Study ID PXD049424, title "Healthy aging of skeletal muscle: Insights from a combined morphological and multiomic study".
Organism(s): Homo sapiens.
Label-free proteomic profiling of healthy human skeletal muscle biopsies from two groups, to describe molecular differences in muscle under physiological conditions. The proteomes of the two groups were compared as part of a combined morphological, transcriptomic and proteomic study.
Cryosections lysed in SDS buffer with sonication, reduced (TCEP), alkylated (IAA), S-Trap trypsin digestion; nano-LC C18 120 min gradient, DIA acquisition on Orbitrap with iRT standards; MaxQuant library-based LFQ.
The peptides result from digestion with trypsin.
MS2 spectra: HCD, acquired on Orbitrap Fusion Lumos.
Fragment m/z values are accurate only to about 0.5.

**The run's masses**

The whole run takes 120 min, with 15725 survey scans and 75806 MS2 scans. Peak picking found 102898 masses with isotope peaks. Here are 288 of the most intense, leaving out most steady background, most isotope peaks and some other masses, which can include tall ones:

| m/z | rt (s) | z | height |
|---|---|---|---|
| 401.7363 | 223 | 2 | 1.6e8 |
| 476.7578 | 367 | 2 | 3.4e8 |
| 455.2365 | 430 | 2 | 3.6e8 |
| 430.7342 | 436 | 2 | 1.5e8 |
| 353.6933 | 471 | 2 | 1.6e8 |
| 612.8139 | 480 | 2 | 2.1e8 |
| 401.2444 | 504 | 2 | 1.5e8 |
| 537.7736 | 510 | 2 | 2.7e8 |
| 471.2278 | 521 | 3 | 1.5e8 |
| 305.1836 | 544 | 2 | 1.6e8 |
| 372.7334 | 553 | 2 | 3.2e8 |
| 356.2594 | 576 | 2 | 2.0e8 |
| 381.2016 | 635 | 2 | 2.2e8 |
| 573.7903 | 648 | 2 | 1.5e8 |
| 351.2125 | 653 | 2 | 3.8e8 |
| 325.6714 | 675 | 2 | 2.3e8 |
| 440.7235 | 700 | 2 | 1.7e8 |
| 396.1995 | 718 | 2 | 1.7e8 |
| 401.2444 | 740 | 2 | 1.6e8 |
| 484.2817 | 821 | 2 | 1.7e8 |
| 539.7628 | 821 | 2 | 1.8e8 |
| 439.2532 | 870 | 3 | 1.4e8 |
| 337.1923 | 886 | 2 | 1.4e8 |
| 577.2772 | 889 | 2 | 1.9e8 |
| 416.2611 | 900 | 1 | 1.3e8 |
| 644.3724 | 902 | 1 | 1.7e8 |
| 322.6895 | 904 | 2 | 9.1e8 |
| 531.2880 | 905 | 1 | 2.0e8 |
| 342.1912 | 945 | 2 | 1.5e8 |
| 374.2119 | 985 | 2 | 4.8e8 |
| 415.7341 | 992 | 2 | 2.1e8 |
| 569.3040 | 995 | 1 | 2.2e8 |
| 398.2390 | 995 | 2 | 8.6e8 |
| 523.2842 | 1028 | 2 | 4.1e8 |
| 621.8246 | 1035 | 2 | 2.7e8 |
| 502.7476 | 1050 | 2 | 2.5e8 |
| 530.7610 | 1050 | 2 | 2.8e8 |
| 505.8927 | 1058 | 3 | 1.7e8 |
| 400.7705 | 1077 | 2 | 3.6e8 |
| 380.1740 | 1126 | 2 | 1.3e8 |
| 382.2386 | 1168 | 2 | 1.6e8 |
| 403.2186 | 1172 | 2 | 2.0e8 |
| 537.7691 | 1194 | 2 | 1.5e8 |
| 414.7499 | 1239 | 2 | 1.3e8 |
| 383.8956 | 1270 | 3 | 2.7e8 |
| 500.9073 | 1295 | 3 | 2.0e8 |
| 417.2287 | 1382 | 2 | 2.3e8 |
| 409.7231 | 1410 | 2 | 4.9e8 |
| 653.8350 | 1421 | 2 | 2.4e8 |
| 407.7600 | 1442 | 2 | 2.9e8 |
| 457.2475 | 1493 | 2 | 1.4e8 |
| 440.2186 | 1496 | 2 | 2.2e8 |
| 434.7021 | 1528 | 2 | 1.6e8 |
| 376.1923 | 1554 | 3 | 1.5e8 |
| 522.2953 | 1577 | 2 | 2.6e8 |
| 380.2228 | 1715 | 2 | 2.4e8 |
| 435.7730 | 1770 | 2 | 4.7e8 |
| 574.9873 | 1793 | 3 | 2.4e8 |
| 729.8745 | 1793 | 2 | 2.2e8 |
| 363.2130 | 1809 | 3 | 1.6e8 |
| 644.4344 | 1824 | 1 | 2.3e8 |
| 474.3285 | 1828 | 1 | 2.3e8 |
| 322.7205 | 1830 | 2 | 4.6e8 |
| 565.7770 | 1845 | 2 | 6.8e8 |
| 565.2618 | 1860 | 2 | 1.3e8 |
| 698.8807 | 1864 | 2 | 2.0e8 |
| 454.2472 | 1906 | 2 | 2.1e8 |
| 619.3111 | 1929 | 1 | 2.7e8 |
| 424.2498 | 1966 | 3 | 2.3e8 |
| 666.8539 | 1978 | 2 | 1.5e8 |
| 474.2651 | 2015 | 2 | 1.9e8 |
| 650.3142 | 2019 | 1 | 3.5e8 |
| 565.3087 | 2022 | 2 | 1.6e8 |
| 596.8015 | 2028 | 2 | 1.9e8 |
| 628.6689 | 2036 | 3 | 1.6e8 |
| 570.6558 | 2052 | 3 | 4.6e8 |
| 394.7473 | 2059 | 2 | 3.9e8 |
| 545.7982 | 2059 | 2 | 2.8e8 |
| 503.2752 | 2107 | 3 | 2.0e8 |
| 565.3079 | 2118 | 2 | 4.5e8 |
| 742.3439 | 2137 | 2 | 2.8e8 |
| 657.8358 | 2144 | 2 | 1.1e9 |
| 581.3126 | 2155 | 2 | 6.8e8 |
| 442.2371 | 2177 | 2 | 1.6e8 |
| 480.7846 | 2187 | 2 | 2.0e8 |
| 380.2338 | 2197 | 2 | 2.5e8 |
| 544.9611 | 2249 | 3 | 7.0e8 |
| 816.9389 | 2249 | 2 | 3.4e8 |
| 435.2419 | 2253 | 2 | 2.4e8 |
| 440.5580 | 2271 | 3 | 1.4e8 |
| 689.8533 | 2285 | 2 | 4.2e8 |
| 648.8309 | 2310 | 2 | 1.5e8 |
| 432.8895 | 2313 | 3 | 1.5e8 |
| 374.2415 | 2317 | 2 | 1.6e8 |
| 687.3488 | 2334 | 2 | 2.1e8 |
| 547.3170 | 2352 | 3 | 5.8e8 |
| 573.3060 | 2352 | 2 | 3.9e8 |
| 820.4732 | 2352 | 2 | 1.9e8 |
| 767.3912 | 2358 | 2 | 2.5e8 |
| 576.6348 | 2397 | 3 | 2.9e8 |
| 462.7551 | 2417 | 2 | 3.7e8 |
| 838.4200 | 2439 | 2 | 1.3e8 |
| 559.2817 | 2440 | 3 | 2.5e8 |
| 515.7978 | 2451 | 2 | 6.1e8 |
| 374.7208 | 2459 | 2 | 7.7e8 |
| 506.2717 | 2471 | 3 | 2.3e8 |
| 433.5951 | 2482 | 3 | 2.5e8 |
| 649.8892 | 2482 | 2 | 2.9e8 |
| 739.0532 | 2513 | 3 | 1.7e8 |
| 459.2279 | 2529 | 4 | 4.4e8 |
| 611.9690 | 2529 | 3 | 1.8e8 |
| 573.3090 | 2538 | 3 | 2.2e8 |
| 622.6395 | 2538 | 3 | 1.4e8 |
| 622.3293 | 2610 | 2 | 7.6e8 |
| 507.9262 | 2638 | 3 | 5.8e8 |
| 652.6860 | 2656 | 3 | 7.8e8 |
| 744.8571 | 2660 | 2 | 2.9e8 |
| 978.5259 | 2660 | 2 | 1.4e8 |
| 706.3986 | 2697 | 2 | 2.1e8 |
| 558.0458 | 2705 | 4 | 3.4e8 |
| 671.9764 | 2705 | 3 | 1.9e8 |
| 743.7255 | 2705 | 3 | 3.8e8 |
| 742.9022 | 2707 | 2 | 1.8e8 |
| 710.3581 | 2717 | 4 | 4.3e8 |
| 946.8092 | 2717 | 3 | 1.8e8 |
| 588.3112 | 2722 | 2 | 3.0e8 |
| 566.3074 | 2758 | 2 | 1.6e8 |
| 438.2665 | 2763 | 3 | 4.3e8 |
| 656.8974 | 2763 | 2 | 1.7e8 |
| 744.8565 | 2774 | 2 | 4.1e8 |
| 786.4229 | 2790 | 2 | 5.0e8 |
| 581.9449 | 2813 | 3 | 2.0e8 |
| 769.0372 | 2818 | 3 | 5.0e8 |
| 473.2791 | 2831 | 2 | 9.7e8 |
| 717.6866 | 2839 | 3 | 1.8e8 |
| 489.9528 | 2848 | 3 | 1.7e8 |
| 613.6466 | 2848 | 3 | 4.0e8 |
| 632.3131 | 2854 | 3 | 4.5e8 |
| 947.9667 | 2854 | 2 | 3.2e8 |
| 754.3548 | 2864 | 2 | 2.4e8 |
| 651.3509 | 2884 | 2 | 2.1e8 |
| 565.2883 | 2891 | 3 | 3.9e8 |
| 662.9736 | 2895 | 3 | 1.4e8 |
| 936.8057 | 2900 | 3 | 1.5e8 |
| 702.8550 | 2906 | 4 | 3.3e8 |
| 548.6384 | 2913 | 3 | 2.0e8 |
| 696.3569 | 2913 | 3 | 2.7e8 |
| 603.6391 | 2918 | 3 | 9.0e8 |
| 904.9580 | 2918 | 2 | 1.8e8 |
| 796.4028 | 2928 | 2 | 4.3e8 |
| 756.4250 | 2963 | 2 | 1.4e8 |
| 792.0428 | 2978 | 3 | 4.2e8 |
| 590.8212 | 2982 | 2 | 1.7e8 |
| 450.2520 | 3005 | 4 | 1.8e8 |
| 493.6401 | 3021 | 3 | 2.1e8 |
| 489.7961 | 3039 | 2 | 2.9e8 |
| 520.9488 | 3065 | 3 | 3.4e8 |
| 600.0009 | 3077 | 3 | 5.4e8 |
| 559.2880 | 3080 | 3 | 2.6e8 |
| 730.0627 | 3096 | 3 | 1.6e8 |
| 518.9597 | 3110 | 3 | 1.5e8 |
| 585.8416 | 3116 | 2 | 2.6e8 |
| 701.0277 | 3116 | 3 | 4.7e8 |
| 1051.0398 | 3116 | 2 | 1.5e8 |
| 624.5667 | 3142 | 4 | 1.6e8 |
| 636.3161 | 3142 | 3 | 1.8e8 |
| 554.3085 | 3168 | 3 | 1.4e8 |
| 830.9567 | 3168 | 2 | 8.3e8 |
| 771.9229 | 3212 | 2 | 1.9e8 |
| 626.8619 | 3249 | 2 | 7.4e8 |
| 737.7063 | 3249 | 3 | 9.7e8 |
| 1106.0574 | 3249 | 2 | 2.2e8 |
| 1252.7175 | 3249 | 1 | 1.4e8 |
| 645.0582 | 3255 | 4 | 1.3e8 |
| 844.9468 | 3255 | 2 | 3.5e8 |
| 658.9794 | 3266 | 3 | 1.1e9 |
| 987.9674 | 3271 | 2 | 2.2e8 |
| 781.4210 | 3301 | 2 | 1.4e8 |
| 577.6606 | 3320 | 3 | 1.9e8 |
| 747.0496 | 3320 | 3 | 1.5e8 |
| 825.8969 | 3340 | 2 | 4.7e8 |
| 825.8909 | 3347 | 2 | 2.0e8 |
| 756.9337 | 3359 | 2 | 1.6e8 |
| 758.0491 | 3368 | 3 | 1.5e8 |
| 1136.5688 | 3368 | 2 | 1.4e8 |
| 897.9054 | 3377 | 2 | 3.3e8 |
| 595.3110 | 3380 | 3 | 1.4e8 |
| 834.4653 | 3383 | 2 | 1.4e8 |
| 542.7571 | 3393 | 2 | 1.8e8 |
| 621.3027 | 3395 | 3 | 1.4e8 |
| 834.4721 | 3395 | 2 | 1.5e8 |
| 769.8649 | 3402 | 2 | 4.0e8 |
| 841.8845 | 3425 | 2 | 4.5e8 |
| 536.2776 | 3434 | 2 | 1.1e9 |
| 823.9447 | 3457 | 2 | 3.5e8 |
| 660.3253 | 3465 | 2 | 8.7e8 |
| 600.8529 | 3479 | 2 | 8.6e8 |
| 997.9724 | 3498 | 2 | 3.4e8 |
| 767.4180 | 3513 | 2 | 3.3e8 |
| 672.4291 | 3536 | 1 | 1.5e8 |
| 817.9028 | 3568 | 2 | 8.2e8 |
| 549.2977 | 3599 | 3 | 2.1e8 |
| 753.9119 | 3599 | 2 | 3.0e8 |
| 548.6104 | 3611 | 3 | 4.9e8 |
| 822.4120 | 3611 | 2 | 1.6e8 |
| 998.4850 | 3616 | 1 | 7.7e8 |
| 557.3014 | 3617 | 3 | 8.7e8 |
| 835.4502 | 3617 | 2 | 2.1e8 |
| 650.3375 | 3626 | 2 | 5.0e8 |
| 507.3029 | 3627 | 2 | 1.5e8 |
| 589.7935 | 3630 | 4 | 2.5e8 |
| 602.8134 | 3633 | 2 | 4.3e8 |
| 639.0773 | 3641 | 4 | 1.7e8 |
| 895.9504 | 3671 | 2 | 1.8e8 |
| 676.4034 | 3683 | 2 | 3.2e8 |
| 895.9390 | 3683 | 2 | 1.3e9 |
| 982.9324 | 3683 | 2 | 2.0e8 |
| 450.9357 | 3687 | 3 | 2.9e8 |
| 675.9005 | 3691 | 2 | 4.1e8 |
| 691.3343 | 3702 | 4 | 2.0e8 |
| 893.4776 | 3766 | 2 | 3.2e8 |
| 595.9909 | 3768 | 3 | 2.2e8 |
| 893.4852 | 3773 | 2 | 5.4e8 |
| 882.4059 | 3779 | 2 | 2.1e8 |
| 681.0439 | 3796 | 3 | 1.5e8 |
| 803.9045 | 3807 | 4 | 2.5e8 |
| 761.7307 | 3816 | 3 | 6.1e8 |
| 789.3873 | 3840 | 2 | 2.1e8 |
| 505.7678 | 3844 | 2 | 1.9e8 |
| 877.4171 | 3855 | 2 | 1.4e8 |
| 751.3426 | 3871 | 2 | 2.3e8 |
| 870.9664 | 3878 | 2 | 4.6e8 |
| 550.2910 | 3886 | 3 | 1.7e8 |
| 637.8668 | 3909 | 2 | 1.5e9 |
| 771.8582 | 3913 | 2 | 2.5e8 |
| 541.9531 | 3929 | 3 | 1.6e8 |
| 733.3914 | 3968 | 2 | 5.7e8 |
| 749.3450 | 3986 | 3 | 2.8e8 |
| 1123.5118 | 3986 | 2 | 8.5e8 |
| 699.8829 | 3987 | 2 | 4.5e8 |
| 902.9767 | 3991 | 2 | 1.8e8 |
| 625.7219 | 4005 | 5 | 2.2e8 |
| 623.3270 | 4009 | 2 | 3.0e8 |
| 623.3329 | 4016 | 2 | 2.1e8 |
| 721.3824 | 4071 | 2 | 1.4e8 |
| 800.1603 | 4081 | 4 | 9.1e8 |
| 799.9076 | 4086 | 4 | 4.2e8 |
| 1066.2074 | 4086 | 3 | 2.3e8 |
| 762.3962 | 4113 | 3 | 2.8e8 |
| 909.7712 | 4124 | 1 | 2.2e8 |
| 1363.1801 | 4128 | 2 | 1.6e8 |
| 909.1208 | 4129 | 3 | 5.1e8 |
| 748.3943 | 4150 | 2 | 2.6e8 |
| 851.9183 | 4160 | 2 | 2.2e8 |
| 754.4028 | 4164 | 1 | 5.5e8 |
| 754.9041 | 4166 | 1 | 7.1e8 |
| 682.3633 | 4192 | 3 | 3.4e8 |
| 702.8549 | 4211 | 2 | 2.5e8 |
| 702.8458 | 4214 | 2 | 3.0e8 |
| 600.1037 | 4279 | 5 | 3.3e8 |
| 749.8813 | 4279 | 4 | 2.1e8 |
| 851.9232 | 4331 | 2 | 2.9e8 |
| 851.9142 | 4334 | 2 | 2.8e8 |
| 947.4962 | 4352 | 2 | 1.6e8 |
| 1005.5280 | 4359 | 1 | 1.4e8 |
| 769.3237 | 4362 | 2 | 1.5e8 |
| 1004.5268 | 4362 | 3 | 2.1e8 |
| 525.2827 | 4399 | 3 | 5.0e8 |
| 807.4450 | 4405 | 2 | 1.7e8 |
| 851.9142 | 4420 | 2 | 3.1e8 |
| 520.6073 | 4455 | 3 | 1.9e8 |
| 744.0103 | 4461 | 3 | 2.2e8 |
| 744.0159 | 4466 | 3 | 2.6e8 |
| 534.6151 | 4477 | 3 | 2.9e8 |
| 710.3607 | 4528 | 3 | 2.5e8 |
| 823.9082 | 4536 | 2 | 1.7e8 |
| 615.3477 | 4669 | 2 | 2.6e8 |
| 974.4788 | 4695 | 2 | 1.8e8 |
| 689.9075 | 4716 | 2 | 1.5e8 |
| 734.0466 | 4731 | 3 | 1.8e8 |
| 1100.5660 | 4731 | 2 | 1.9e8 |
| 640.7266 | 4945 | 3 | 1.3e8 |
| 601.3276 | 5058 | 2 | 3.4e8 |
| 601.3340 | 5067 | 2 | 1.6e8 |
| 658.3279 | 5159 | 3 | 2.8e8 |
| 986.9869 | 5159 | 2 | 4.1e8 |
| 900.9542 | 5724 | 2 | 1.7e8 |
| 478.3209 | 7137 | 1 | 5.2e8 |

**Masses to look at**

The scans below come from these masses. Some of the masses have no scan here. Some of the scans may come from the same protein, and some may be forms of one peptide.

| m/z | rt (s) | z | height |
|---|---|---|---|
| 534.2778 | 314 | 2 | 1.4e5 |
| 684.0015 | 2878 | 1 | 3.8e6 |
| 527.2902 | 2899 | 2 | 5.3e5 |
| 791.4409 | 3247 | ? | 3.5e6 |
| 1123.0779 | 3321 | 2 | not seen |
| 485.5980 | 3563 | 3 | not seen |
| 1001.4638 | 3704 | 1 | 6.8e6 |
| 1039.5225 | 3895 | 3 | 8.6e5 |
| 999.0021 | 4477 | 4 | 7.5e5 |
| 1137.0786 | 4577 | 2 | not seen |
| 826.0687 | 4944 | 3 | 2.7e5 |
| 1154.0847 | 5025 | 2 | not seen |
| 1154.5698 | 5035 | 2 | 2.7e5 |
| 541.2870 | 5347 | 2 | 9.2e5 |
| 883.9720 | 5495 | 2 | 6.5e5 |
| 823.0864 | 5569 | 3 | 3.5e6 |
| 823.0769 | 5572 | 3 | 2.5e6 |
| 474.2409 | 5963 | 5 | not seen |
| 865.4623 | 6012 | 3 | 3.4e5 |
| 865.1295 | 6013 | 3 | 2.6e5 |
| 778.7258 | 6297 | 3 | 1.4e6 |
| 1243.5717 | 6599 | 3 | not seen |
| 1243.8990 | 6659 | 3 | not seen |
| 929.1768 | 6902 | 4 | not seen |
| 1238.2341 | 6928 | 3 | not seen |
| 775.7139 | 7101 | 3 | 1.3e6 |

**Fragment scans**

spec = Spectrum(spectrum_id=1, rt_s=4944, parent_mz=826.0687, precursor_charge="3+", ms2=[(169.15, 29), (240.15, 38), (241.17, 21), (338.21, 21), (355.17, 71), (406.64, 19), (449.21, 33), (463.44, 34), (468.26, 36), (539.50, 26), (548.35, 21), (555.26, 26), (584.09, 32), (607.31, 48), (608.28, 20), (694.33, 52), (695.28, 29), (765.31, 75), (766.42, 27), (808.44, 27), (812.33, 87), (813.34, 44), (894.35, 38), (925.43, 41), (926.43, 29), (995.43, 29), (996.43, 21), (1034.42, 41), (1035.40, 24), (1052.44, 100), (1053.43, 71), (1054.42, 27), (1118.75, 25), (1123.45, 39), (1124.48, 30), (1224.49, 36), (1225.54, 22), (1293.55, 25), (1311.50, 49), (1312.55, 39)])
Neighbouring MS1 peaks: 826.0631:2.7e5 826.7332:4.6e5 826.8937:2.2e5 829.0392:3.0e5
Shortlist:
* (fo)-VIPAADLSEQISTAGTEASGTGNMK	low
From: Glycogen phosphorylase, muscle form (PYGM, P11217), if the peptide is right
Fragment annotation: y11 or b10 1052.44 | y8 765.31 | y7 694.33 | y14 1311.50 | y6 607.31 | y12 1123.45 | y14 iso1 1312.55 | y9 894.35 | y13 1224.49 | y4 449.21 | y12 iso1 1124.48 | y10 995.43 | y7 iso1 695.28 | y8 iso1 766.42 | y14-H2O 1293.55 | y23++ 1118.75 | y13 iso1 1225.54 | y10 iso1 996.43 | b3 338.21 | y6 iso1 608.28

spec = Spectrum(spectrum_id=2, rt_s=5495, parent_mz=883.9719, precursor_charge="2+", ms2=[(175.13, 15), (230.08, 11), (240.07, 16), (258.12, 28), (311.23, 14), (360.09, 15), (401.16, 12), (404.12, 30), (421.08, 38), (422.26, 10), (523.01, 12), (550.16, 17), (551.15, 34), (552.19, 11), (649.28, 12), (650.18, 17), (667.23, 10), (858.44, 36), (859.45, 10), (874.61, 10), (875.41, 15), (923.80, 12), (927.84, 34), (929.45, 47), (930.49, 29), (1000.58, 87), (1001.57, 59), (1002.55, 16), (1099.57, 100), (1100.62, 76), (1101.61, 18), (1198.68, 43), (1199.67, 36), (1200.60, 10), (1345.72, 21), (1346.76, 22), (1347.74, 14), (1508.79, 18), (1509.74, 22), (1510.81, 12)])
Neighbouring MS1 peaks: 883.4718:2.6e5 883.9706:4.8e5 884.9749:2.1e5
Shortlist:
* QEYFVVAATLQDIIR picked at isotope +1	low
* QEYFVVAATLQ(deam)DIIR	very low
The extra dalton could be deamidation or an isotope peak.
From: Glycogen phosphorylase, muscle form (PYGM, P11217) (or a close relative), if the peptide is right
Fragment annotation, assuming the first: y10 1099.57 | y9 1000.58 | y10 iso1 1100.62 | y9 iso1 1001.57 | y8 929.45 | y11 1198.68 | b3 421.08 | y7 858.44 | y11 iso1 1199.67 | b4-NH3 551.15 | b3-NH3 404.12 | y8 iso1 930.49 | b2 258.12 | y12 1345.72 | y13 1508.79 | b5-NH3 650.18 | b4-H2O 550.16 | b2-H2O 240.07 | prec-NH3++ 875.41 | y1 175.13 | y3 401.16 | b5-H2O 649.28 | a2 230.08 | b4-NH3 iso1 552.19 | prec-H2O++ 874.61 | b5 667.23 | y7 iso1 859.45 | b3 iso1 422.26

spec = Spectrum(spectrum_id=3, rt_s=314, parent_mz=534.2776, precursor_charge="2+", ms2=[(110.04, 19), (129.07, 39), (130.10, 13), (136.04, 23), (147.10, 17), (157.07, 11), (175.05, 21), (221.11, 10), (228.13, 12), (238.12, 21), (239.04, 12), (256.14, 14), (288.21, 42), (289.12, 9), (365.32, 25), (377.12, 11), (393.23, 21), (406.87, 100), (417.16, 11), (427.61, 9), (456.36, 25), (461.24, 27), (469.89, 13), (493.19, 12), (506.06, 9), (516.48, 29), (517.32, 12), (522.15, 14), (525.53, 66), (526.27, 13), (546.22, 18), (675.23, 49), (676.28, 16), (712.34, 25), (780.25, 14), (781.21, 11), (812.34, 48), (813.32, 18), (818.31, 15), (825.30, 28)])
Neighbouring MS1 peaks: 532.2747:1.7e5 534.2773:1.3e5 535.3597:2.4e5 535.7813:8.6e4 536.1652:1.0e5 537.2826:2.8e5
Shortlist:
* (fo)-KVHEEEIR	low
* K(fo)VHEEEIR	very low
Positional isomers that this scan does not fully resolve.
From: Desmin (DES, P17661), if the peptide is right
Fragment annotation, assuming the first: y6++ 406.87 | prec-H2O++ 525.53 | y5 675.23 | y6 812.34 | y2 288.21 | a1 129.07 | y7++ 456.36 | y1 175.05 | b3 393.23 | b2-H2O 238.12 | immonium H 110.04 | y4 546.22 | y6 iso1 813.32 | y5 iso1 676.28 | b4 522.15 | b2 256.14 | b6 780.25 | a2 228.13 | y3 417.16 | b1 157.07

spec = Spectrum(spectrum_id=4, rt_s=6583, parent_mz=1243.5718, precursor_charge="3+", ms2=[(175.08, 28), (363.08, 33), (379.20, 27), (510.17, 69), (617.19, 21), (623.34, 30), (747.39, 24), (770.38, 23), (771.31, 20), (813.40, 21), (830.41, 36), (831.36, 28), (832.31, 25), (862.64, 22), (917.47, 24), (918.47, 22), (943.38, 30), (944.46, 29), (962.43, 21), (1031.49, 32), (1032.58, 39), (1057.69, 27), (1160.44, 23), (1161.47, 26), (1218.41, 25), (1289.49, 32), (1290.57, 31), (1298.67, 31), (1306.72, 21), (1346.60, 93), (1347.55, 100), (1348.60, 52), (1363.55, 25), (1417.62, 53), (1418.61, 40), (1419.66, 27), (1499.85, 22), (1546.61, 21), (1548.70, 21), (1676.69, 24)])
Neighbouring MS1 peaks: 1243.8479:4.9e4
Shortlist:
* FMLNGALTIGTMDGANVEM(ox)AEEAGEENFFIFGMR	low
* FMLNGALTIGTM(ox)DGANVEMAEEAGEENFFIFGMR	very low
Positional isomers that this scan does not fully resolve.
From: Glycogen phosphorylase, muscle form (PYGM, P11217)
Fragment annotation, assuming the first: y11 1346.60 | y4 510.17 | y12 1417.62 | y12 iso1 1418.61 | b8-H2O 830.41 | y3 363.08 | y10 1289.49 | y8 1031.49 | y10 iso1 1290.57 | b9-H2O 943.38 | y5 623.34 | y1 175.08 | b7 747.39 | y7 917.47 | y6 770.38 | y9 1160.44 | y13 1546.61 | b6-NH3 617.19

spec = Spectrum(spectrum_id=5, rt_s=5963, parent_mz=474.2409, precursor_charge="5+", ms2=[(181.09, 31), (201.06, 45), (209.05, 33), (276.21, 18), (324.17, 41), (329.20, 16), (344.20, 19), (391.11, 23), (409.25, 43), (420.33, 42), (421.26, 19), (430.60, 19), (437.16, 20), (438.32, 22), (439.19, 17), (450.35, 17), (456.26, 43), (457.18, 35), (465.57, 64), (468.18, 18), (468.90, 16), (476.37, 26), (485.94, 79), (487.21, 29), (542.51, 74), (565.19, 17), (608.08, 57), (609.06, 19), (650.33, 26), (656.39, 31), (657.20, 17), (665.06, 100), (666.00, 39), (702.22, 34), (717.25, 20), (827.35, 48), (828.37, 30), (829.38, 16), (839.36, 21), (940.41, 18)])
Shortlist:
* (pyro)-QPDLFKDIVNMLMHHDRFK	very high
From: Glycogen phosphorylase, muscle form (PYGM, P11217)
Fragment annotation: y10++ 665.06 | y7++ 485.94 | y8++ 542.51 | y9++ 608.08 | b7 827.35 | y6++ 420.33 | b3 324.17 | y5 702.22 | b2 209.05 | a2 181.09 | y6 839.36 | b4 437.16 | b8 940.41 | y2-H2O 276.21 | y3 450.35 | y4 565.19

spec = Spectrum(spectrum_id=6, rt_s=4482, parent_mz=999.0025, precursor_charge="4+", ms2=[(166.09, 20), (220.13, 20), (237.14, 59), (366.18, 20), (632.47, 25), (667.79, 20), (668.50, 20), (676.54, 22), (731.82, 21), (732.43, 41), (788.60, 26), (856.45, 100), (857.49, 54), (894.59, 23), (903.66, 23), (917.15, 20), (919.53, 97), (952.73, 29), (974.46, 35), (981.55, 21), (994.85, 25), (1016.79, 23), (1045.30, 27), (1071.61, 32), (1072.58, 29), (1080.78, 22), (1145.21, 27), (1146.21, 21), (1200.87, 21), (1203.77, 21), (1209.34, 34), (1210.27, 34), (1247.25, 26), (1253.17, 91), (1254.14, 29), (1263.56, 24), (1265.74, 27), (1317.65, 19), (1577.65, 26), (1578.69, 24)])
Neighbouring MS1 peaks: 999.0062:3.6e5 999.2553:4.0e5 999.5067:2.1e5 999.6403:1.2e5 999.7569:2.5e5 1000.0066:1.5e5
Shortlist:
* VHEEEIRELQAQLQEQQVQVEMDMSKPDLTAALR picked at isotope +1	very low
From: Desmin (DES, P17661), if the peptide is right
Fragment annotation: y8 856.45 | b2 237.14 | y8 iso1 857.49 | b24+++ 974.46 | y21++ 1209.34 | y10 1071.61 | y17++ 952.73 | y22++ 1265.74 | b17++ 1045.30 | y20++ 1145.21 | y14 1577.65 | b13++ 788.60 | b10++ 632.47 | b10 1263.56 | y14 iso1 1578.69 | y18++ 1016.79 | y19++ 1080.78 | b12++ 731.82 | b15++ 917.15 | b11++ 667.79 | b3 366.18 | y12 1317.65

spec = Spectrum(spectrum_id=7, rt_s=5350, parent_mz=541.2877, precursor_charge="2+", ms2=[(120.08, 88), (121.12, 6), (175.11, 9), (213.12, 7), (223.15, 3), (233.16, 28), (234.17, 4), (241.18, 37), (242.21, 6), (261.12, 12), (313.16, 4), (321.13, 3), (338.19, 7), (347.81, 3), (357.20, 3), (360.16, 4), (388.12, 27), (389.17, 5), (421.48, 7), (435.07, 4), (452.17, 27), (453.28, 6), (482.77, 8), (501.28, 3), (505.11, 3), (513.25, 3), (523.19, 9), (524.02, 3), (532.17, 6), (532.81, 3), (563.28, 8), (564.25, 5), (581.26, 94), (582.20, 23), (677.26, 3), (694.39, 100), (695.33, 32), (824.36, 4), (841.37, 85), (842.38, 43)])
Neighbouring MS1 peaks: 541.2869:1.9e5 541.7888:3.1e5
Shortlist:
* (fo)-VIFLENYR	high
From: Glycogen phosphorylase, muscle form (PYGM, P11217) (or a close relative)
Fragment annotation: y5 694.39 | y4 581.26 | immonium F 120.08 | y6 841.37 | y6 iso1 842.38 | b2 241.18 | y5 iso1 695.33 | b3 388.12 | y3 452.17 | y4 iso1 582.20 | y1 175.11 | y4-H2O 563.28 | y2 338.19 | a2 213.12 | y3 iso1 453.28 | b3 iso1 389.17 | y6-NH3 824.36 | a3 360.16 | b4 501.28 | y5-NH3 677.26 | b2-H2O 223.15 | y2-NH3 321.13 | y5++ 347.81

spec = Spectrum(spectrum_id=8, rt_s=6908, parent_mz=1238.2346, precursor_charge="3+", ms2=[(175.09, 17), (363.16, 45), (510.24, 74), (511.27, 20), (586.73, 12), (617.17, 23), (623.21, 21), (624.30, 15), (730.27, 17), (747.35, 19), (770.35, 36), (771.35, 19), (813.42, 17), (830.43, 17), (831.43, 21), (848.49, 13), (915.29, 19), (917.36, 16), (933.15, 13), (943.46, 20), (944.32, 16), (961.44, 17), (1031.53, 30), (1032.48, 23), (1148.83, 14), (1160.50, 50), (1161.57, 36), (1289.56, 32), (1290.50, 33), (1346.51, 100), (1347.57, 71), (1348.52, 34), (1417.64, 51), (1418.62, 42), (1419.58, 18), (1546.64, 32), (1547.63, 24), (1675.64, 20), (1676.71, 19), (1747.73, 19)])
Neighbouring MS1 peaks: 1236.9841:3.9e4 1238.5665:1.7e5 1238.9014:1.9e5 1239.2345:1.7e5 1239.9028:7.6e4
Shortlist:
* FMLNGALTIGTMDGANVEMAEEAGEENFFIFGMR	very high
From: Glycogen phosphorylase, muscle form (PYGM, P11217)
Fragment annotation: y11 1346.51 | y4 510.24 | y11 iso1 1347.57 | y12 1417.64 | y9 1160.50 | y3 363.16 | y12 iso1 1418.62 | y6 770.35 | y9 iso1 1161.57 | y10 iso1 1290.50 | y10 1289.56 | y13 1546.64 | y8 1031.53 | y13 iso1 1547.63 | b6-NH3 617.17 | y8 iso1 1032.48 | y5 623.21 | b8-NH3 831.43 | y14 or b31++ 1675.64 | b9-H2O 943.46 | y4 iso1 511.27 | y6 iso1 771.35 | b7 747.35 | b9 961.44 | b7-NH3 730.27 | b8-H2O 830.43 | y1 175.09 | y7 917.36 | b22++ 1148.83 | b8 848.49

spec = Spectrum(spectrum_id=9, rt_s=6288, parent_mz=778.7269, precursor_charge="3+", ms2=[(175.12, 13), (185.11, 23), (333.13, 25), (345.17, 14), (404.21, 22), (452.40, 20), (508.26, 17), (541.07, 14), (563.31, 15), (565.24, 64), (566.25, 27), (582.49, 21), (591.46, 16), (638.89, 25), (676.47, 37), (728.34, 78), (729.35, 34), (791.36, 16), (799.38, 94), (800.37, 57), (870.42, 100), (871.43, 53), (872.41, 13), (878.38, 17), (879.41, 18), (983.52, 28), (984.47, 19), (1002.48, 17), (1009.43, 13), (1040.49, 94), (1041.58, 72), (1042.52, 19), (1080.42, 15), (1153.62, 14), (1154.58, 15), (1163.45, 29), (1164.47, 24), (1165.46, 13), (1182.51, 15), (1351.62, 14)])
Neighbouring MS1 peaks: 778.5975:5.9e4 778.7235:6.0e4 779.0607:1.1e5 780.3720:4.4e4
Shortlist:
* LAAC(cam)FLDSMATLGLAAYGYGIR	very high
From: Glycogen phosphorylase, muscle form (PYGM, P11217) (or a close relative)
Fragment annotation: y8 870.42 | y7 799.38 | y10 1040.49 | y6 728.34 | y10 iso1 1041.58 | y5 565.24 | y7 iso1 800.37 | y8 iso1 871.43 | b13++ 676.47 | y6 iso1 729.35 | b11-H2O 1163.45 | y9 983.52 | y5 iso1 566.25 | b12-H2O++ 638.89 | b11-H2O iso1 1164.47 | b2 185.11 | b11-H2O++ 582.49 | y9 iso1 984.47 | b8 878.38 | y4 508.26 | b11++ 591.46 | b7 791.36 | b10 1080.42 | b5 563.31 | y3 345.17 | y11 1153.62 | b13 1351.62 | b9 1009.43 | y1 175.12

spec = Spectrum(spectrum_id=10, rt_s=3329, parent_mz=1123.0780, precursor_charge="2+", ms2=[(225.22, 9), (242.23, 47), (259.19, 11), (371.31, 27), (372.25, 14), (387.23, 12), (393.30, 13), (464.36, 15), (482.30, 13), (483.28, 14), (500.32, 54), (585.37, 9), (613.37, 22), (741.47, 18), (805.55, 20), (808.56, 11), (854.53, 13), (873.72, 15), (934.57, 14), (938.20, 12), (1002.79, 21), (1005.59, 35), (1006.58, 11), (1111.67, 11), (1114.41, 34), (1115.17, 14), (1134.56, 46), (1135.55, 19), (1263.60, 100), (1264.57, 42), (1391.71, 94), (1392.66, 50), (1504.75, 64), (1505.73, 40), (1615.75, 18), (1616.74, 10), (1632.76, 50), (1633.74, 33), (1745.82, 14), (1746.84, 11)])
Shortlist:
* LQEEIQLKEEAENNLAAFR	very high
From: Desmin (DES, P17661)
Fragment annotation: y11 1263.60 | y12 1391.71 | y13 1504.75 | b4 500.32 | y12 iso1 1392.66 | y14 1632.76 | b2 242.23 | y10 1134.56 | y11 iso1 1264.57 | y13 iso1 1505.73 | y9 1005.59 | prec-H2O++ 1114.41 | y14 iso1 1633.74 | b3 371.31 | b5 613.37 | y17++ 1002.79 | y7 805.55 | y10 iso1 1135.55 | b6 741.47 | y4 464.36 | y15++ 873.72 | y8 934.57 | b4-NH3 483.28 | y15 1745.82 | y3 393.30 | b7 854.53 | b4-H2O 482.30 | y16++ 938.20 | b9 1111.67 | y9 iso1 1006.58 | y15 iso1 1746.84 | a5 585.37 | b2-NH3 225.22

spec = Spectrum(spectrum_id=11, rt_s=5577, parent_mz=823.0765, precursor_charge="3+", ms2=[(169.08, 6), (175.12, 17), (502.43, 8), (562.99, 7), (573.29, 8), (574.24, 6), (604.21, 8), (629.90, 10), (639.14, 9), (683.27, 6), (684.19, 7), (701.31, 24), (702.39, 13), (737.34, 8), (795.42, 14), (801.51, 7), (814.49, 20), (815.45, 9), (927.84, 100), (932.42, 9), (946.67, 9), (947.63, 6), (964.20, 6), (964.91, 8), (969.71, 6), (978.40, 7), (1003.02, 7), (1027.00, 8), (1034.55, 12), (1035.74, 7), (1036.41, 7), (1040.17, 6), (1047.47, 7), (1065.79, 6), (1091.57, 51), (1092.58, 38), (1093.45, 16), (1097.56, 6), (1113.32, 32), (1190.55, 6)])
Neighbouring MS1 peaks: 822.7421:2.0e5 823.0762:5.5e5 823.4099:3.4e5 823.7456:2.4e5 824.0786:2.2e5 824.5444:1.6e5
Shortlist:
* APNDFNLKDFN(deam)VGGYIQAVLDR	very low
* APN(deam)DFNLKDFNVGGYIQAVLDR	very low
* APNDFN(deam)LKDFNVGGYIQAVLDR	very low
* APNDFNLKDFNVGGYIQAVLDR picked at isotope +1	very low
From: Glycogen phosphorylase, muscle form (PYGM, P11217)
Fragment annotation, assuming the first: y10 1091.57 | y10 iso1 1092.58 | y6 701.31 | y7 814.49 | y1 175.12 | y6 iso1 702.39 | y9 1034.55 | y7 iso1 815.45 | b11++ 639.14 | y5 573.29 | y4 502.43 | y11 1190.55 | y6-H2O 683.27 | b2 169.08

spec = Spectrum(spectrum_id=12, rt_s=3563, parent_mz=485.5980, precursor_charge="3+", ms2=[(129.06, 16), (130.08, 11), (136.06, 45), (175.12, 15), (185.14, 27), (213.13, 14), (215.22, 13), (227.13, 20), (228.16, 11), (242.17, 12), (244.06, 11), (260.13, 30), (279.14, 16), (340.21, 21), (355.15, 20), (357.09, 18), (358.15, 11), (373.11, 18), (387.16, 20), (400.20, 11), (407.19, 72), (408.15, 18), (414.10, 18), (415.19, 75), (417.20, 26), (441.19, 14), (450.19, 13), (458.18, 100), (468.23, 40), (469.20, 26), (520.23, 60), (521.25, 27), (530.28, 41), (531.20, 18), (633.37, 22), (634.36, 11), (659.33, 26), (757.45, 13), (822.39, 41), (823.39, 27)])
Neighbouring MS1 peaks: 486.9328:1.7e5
Shortlist:
* (fo)-HLQIIYEINQR	moderate
From: Glycogen phosphorylase, muscle form (PYGM, P11217), if the peptide is right
Fragment annotation: b3 407.19 | b4 520.23 | immonium Y 136.06 | y6 822.39 | y4 530.28 | y7++ 468.23 | b4 iso1 521.25 | y6 iso1 823.39 | y5 659.33 | y3 417.20 | b5 633.37 | b3 iso1 408.15 | y4 iso1 531.20 | b2 279.14 | y1 175.12 | y3-NH3 400.20 | b5 iso1 634.36

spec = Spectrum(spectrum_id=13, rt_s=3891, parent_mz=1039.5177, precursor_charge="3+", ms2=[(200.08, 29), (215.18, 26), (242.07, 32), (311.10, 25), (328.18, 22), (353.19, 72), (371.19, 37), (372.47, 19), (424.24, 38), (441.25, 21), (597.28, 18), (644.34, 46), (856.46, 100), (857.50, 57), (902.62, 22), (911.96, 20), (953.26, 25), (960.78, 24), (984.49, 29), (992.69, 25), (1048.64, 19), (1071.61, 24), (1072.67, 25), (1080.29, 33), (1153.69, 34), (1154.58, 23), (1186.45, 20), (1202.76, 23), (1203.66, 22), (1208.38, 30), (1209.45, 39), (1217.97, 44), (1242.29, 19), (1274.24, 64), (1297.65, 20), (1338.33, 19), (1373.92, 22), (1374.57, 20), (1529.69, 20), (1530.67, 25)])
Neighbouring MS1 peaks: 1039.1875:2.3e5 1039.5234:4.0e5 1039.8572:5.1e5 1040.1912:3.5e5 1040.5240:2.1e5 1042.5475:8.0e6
Shortlist:
* ELQAQLQEQQVQ(deam)VEM(ox)DMSKPDLTAALR	very low
* ELQAQLQEQQ(deam)VQVEM(ox)DMSKPDLTAALR	very low
* ELQAQLQEQ(deam)QVQVEM(ox)DMSKPDLTAALR	very low
Positional isomers that this scan does not fully resolve.
From: Desmin (DES, P17661), if the peptide is right
Fragment annotation, assuming the first: y8 856.46 | b3-H2O 353.19 | y22++ 1274.24 | y8 iso1 857.50 | y6 644.34 | y21++ 1217.97 | b4-H2O 424.24 | b3 371.19 | y20++ 1153.69 | y9 984.49 | a2 215.18 | y10 1071.61 | y17++ 960.78 | y11 1202.76 | y24++ 1373.92 | y16-H2O++ 902.62 | y11 iso1 1203.66 | y23++ 1338.33

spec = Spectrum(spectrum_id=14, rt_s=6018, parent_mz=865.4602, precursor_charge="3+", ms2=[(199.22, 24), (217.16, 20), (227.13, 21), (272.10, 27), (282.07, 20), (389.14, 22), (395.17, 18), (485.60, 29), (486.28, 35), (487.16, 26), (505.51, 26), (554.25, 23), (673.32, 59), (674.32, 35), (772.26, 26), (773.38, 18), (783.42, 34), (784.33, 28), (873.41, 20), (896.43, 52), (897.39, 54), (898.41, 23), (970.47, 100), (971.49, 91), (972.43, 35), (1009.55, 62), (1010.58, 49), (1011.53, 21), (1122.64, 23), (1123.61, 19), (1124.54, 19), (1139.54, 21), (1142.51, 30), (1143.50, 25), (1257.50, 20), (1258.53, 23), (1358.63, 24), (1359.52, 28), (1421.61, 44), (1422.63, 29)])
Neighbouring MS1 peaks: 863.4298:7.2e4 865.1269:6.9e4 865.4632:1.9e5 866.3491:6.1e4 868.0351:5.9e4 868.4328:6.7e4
Shortlist:
* LPEGSVSLIILLTDGDPTVGETNPR picked at isotope +1	moderate
From: Inter-alpha-trypsin inhibitor heavy chain H4 (ITIH4, Q14624), if the peptide is right
Fragment annotation: y9 970.47 | b10 1009.55 | y6 673.32 | b9 896.43 | b10 iso1 1010.58 | b8 783.42 | y11 1142.51 | y2 272.10 | y7 772.26 | b10++ 505.51 | y11 iso1 1143.50 | b4++ 199.22 | y13 1358.63 | b11 1122.64 | y8 873.41 | y12 1257.50 | y11-H2O 1124.54 | b11 iso1 1123.61

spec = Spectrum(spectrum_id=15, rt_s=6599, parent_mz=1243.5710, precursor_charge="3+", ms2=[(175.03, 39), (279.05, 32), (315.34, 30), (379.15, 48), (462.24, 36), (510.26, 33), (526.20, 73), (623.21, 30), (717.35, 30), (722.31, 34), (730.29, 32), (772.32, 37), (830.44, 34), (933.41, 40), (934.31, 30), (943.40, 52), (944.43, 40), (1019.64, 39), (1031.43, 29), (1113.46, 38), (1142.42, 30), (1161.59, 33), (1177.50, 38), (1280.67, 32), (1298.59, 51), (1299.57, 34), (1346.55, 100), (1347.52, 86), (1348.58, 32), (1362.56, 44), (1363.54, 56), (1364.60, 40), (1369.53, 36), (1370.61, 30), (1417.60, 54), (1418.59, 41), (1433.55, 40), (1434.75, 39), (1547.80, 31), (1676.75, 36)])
Shortlist:
* FMLNGALTIGTMDGANVEMAEEAGEENFFIFGM(ox)R	very low
* FMLNGALTIGTMDGANVEM(ox)AEEAGEENFFIFGMR	very low
* FMLNGALTIGTM(ox)DGANVEMAEEAGEENFFIFGMR	very low
Positional isomers that this scan does not fully resolve.
From: Glycogen phosphorylase, muscle form (PYGM, P11217), if the peptide is right
Fragment annotation, assuming the first: y4 526.20 | y3 379.15 | y11 1362.56 | y12 1433.55 | y7 933.41 | b20++ 1019.64 | y1 175.03 | b7-NH3 730.29 | b2 279.05 | y7 iso1 934.31 | y12++ 717.35

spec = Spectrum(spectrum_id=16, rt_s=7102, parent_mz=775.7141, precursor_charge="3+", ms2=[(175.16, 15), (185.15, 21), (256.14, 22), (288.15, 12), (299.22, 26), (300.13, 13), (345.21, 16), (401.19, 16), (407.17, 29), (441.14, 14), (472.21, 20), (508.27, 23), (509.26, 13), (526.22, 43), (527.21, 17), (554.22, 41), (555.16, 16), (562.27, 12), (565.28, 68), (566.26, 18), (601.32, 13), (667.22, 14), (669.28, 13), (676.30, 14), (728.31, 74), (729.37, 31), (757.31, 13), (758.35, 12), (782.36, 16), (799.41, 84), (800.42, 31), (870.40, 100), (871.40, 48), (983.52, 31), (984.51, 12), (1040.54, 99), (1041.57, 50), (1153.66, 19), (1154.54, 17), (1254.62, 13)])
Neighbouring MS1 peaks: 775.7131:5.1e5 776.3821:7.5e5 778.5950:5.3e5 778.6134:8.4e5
Relative to scan 9, the neutral mass is about 9.04 Da lighter. Shared peaks include that scan's y3, y4, y5, y7, y8, y9, y10 and y11. Moved by the same mass: that scan's b5 to 554.22, b7 to 782.36.
Shortlist:
* LAAC(triox)FLDSMATLGLAAYGYGIR	high
From: Glycogen phosphorylase, muscle form (PYGM, P11217) (or a close relative)
Fragment annotation: y8 870.40 | y10 1040.54 | y7 799.41 | y6 or b14++ 728.31 | y5 565.28 | y10 iso1 1041.57 | y8 iso1 871.40 | a5 526.22 | b5 554.22 | y7 iso1 800.42 | y9 983.52 | b4 407.17 | y4 508.27 | b3 256.14 | b2 185.15 | y11 1153.66 | y5 iso1 566.26 | y11 iso1 1154.54 | b7 782.36 | y3 345.21 | b5 iso1 555.16 | y1 175.16 | b6 667.22 | y12 1254.62 | y2 288.15 | y9 iso1 984.51

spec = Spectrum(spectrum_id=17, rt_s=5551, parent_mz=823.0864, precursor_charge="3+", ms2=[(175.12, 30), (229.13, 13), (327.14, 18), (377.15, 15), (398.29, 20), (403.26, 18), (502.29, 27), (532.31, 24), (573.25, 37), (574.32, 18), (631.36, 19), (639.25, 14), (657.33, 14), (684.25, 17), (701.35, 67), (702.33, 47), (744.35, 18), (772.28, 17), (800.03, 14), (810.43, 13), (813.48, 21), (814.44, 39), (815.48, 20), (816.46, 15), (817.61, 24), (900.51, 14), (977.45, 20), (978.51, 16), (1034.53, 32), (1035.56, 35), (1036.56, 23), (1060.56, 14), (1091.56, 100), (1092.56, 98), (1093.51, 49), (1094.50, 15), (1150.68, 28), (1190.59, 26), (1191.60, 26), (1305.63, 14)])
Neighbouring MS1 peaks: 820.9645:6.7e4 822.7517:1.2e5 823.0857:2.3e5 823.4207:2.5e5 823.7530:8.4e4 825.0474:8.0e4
Shortlist:
* APNDFNLKDFNVGGYIQAVLDR picked at isotope +1	moderate
* APNDFNLKDFN(deam)VGGYIQAVLDR	very low
The extra dalton could be deamidation or an isotope peak.
From: Glycogen phosphorylase, muscle form (PYGM, P11217)
Fragment annotation, assuming the first: y10 1091.56 | y6 701.35 | y7 814.44 | y5 573.25 | y9 1034.53 | y1 175.12 | y4 502.29 | y11 1190.59 | y8 977.45 | y7 iso1 815.48 | b4 398.29 | y3 403.26 | y5 iso1 574.32 | a7 744.35 | b7 772.28 | b8 900.51 | b11++ 639.25

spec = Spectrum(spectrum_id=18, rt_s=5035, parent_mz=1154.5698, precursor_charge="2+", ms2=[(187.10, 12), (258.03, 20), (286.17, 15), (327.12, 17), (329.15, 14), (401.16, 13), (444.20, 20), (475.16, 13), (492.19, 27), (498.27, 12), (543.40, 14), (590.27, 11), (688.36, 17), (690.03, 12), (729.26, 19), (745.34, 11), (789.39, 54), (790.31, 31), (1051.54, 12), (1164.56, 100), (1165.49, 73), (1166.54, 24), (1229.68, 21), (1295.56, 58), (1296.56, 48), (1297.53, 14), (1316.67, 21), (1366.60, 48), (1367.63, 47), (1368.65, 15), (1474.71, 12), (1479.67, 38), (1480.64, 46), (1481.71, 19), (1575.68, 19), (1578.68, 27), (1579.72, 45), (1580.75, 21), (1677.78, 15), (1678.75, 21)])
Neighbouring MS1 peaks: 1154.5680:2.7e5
Shortlist: unassigned

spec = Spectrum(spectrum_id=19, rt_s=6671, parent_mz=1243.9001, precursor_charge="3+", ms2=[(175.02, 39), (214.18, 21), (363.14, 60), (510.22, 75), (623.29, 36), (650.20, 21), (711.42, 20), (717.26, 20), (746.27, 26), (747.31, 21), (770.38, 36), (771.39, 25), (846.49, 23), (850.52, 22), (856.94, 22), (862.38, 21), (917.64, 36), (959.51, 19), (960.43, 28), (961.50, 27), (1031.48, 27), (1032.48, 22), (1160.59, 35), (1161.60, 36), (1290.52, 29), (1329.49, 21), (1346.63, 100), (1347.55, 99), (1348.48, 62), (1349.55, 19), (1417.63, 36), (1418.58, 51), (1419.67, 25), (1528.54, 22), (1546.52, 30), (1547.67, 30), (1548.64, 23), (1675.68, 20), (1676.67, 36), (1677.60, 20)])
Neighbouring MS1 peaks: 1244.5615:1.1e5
Shortlist:
* FM(ox)LNGALTIGTMDGANVEMAEEAGEENFFIFGMR picked at isotope +1	low
* FM(ox)LNGALTIGTMDGANVEMAEEAGEEN(deam)FFIFGMR	very low
The extra dalton could be deamidation or an isotope peak.
From: Glycogen phosphorylase, muscle form (PYGM, P11217), if the peptide is right
Fragment annotation, assuming the first: y11 1346.63 | y11 iso1 1347.55 | y4 510.22 | y3 363.14 | y1 175.02 | y5 623.29 | b18-H2O++ or y7 917.64 | y12 1417.63 | y6 770.38 | y9 1160.59 | y13 iso1 1547.67 | y13 1546.52 | b9-NH3 960.43 | y8 1031.48 | b7-NH3 746.27 | y8 iso1 1032.48 | y11-NH3 1329.49 | b6 650.20 | b17++ 862.38 | y14 1675.68 | b9-H2O 959.51

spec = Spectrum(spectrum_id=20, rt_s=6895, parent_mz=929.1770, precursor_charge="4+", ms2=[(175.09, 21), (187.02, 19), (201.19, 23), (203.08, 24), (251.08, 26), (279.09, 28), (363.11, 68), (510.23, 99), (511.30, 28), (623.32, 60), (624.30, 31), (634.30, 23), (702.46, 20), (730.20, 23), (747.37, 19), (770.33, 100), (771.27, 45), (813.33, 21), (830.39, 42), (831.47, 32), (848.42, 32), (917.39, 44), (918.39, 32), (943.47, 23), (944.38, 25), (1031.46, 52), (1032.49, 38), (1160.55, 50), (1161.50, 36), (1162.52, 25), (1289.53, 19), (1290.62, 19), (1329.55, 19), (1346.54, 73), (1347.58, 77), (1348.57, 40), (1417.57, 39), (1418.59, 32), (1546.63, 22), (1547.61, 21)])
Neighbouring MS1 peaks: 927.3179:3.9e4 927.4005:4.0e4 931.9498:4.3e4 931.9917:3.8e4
Shortlist:
* FMLNGALTIGTMDGANVEMAEEAGEENFFIFGMR picked at isotope +1	high
From: Glycogen phosphorylase, muscle form (PYGM, P11217)
Fragment annotation: y6 770.33 | y4 510.23 | b13-H2O 1347.58 | y11 1346.54 | y3 363.11 | y5 623.32 | y8 1031.46 | y9 1160.55 | y6 iso1 771.27 | y7 917.39 | b8-H2O 830.39 | b13-H2O iso1 1348.57 | y12 1417.57 | y8 iso1 1032.49 | y9 iso1 1161.50 | y12 iso1 1418.59 | b8 848.42 | y5 iso1 624.30 | y4 iso1 511.30 | b2 279.09 | a2 251.08 | b9-NH3 944.38 | b9-H2O 943.47 | b6 634.30 | y13 1546.63 | y1 175.09 | y13 iso1 1547.61 | y11-NH3 1329.55 | y10 1289.53 | y10 iso1 1290.62 | b7 747.37

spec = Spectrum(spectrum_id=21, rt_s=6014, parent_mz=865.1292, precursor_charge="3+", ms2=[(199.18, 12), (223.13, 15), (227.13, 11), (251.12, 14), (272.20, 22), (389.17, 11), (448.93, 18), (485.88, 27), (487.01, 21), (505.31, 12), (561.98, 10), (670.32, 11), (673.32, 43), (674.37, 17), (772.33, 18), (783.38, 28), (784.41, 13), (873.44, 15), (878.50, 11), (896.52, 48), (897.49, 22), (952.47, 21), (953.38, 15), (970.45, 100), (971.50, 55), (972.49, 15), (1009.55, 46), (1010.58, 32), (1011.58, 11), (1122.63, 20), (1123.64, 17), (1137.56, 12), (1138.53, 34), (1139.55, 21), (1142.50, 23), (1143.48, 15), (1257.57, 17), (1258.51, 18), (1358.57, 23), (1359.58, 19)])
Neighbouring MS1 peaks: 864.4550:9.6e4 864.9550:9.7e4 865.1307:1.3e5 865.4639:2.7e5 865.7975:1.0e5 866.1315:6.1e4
Shortlist:
* LPEGSVSLIILLTDGDPTVGETNPR	very high
From: Inter-alpha-trypsin inhibitor heavy chain H4 (ITIH4, Q14624)
Fragment annotation: y9 970.45 | y9 iso1 971.50 | b9 896.52 | b10 1009.55 | y6 673.32 | b10 iso1 1010.58 | b8 783.38 | y9++ 485.88 | y11 1142.50 | y13 1358.57 | y2 272.20 | b9 iso1 897.49 | b11 1122.63 | y13 iso1 1359.58 | b9++ 448.93 | y7 772.33 | y6 iso1 674.37 | y12 1257.57 | b11 iso1 1123.64 | y11 iso1 1143.48 | y8 873.44 | b8 iso1 784.41 | b4++ 199.18 | b10++ 505.31 | b7 670.32 | b9-H2O 878.50 | b11++ 561.98

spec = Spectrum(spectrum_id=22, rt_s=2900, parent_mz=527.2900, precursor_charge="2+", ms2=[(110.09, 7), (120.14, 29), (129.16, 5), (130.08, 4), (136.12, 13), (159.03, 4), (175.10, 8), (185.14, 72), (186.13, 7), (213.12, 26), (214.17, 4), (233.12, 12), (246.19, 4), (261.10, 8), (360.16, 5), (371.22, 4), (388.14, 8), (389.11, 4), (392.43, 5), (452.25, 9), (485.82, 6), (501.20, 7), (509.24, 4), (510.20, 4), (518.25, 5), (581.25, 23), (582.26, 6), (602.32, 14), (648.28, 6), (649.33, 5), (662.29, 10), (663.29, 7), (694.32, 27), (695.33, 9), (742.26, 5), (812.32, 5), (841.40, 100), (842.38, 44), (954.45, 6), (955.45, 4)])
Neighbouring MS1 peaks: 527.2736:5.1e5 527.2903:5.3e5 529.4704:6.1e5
Against scan 7, the neutral mass is about 28.00 Da lighter. The peaks in common include that scan's y1, y3, y4, y5 and y6. Moved by the same mass: scan 7's b2 to 213.12, b3 to 360.16.
Shortlist:
* VIFLENYR	very high
From: Glycogen phosphorylase, muscle form (PYGM, P11217) (or a close relative)
Fragment annotation: y6 841.40 | a2 185.14 | y6 iso1 842.38 | immonium F 120.14 | y5 694.32 | b2 213.12 | y4 581.25 | b5 602.32 | immonium Y 136.12 | y5 iso1 695.33 | y3 452.25 | y1 175.10 | y7 954.45 | y4 iso1 582.26 | prec-H2O++ 518.25 | b3 360.16 | y7 iso1 955.45

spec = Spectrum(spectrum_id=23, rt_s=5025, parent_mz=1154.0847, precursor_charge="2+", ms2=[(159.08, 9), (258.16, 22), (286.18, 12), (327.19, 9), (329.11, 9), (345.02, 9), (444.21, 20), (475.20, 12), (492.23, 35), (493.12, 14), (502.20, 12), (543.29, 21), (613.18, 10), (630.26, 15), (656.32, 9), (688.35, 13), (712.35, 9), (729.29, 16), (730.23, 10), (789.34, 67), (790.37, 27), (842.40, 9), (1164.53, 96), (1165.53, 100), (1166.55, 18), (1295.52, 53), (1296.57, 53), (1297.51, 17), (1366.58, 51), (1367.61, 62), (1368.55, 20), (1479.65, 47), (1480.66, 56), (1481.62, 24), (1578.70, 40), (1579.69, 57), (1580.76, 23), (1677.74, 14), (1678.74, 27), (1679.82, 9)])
Shortlist:
* WVDTQVVLAMPYDTPVPGYR	high
From: Glycogen phosphorylase, muscle form (PYGM, P11217)
Fragment annotation: y10 1164.53 | y7 789.34 | y11 1295.52 | y11 iso1 1296.57 | y12 1366.58 | y13 1479.65 | y14 1578.70 | y4 492.23 | y7 iso1 790.37 | a2 258.16 | b6 729.29 | b5 630.26 | y15 1677.74 | y4 iso1 493.12 | y6 688.35 | y4-NH3 475.20 | b4 502.20 | b2 286.18 | b5-NH3 613.18 | b6-NH3 712.35

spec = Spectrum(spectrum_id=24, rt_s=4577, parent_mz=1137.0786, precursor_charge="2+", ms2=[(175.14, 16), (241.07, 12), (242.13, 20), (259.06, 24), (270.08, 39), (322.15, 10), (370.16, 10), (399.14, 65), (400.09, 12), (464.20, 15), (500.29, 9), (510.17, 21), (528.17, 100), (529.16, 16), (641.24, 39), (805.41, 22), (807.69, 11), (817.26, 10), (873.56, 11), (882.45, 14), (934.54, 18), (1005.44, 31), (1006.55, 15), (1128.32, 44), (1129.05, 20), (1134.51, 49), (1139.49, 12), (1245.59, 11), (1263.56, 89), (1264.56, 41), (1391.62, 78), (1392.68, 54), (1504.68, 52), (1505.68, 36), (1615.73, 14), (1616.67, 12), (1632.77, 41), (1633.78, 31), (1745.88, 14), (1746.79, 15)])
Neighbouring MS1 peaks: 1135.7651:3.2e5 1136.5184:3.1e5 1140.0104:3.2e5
Relative to scan 10, this peptide measures about 28.00 Da heavier. Recurring here: that scan's y9, y10, y11, y12, y13, y14, y15 and y15++. Shifted by that mass: scan 10's b2 to 270.08, b3 to 399.14, b4 to 528.17, b5 to 641.24, b7 to 882.45.
Shortlist:
* (fo)-LQEEIQLKEEAENNLAAFR	high
From: Desmin (DES, P17661)
Fragment annotation: b4 528.17 | y11 1263.56 | y12 1391.62 | b3 399.14 | y12 iso1 1392.68 | y13 1504.68 | y10 1134.51 | prec-H2O++ 1128.32 | y11 iso1 1264.56 | y14 1632.77 | b2 270.08 | b5 641.24 | y13 iso1 1505.68 | y14 iso1 1633.78 | y9 1005.44 | y7 805.41 | b4-H2O 510.17 | a2 242.13 | prec-NH3++ 1129.05 | y8 934.54 | y1 175.14 | b4 iso1 529.16 | y9 iso1 1006.55 | y15 iso1 1746.79 | y4 464.20 | y14-NH3 1615.73 | y15 1745.88 | b7 882.45 | y14-NH3 iso1 1616.67 | b3 iso1 400.09 | b9 1139.49 | y11-H2O 1245.59 | y15++ 873.56 | y14++ 817.26 | y2 322.15 | a4 500.29

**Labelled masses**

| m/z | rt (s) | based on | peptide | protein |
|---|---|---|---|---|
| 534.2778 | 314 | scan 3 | (fo)-KVHEEEIR (only a guess) | DES, if the peptide is right |
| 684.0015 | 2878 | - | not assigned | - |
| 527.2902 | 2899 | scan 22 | VIFLENYR | PYGM (or a close relative) |
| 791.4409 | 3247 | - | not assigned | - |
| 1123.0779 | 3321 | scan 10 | LQEEIQLKEEAENNLAAFR | DES |
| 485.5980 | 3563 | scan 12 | (fo)-HLQIIYEINQR (uncertain) | PYGM, if the peptide is right |
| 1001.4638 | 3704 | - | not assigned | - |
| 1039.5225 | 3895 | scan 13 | ELQAQLQEQQVQ(deam)VEM(ox)DMSKPDLTAALR (only a guess) | DES, if the peptide is right |
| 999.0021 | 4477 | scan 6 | VHEEEIRELQAQLQEQQVQVEMDMSKPDLTAALR picked at isotope +1 (only a guess) | DES, if the peptide is right |
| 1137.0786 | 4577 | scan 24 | (fo)-LQEEIQLKEEAENNLAAFR | DES |
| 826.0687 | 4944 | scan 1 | (fo)-VIPAADLSEQISTAGTEASGTGNMK (only a guess) | PYGM, if the peptide is right |
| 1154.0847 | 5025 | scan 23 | WVDTQVVLAMPYDTPVPGYR | PYGM |
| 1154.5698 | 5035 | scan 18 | not assigned | - |
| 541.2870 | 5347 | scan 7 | (fo)-VIFLENYR | PYGM (or a close relative) |
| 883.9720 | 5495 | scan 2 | QEYFVVAATLQDIIR picked at isotope +1 (uncertain) | PYGM (or a close relative), if the peptide is right |
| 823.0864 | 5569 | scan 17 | APNDFNLKDFNVGGYIQAVLDR picked at isotope +1 (uncertain) | PYGM |
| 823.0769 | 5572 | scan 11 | APNDFNLKDFN(deam)VGGYIQAVLDR (modification uncertain) | PYGM |
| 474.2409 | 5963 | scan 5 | (pyro)-QPDLFKDIVNMLMHHDRFK | PYGM |
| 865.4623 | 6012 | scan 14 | LPEGSVSLIILLTDGDPTVGETNPR picked at isotope +1 (uncertain) | ITIH4, if the peptide is right |
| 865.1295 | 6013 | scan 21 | LPEGSVSLIILLTDGDPTVGETNPR | ITIH4 |
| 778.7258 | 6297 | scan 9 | LAAC(cam)FLDSMATLGLAAYGYGIR | PYGM (or a close relative) |
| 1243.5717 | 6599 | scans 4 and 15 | FMLNGALTIGTMDGANVEM(ox)AEEAGEENFFIFGMR (site uncertain) | PYGM |
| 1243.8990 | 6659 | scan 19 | FM(ox)LNGALTIGTMDGANVEMAEEAGEENFFIFGMR picked at isotope +1 (uncertain) | PYGM, if the peptide is right |
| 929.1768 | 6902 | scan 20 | FMLNGALTIGTMDGANVEMAEEAGEENFFIFGMR picked at isotope +1 | PYGM |
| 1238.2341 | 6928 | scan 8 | FMLNGALTIGTMDGANVEMAEEAGEENFFIFGMR | PYGM |
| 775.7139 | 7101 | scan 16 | LAAC(triox)FLDSMATLGLAAYGYGIR | PYGM (or a close relative) |

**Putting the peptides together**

- Scans 4, 5, 7, 8, 9, 11, 16, 17, 20, 22 and 23: 6 peptides of Glycogen phosphorylase, muscle form (PYGM, P11217). These scans cover residues 140-161, 216-235, 249-270, 643-650, 682-715 and 755-773 of its 842 residues. 2 of the peptides could also come from a close relative. Scans 1, 2, 12, 15 and 19 may belong here too.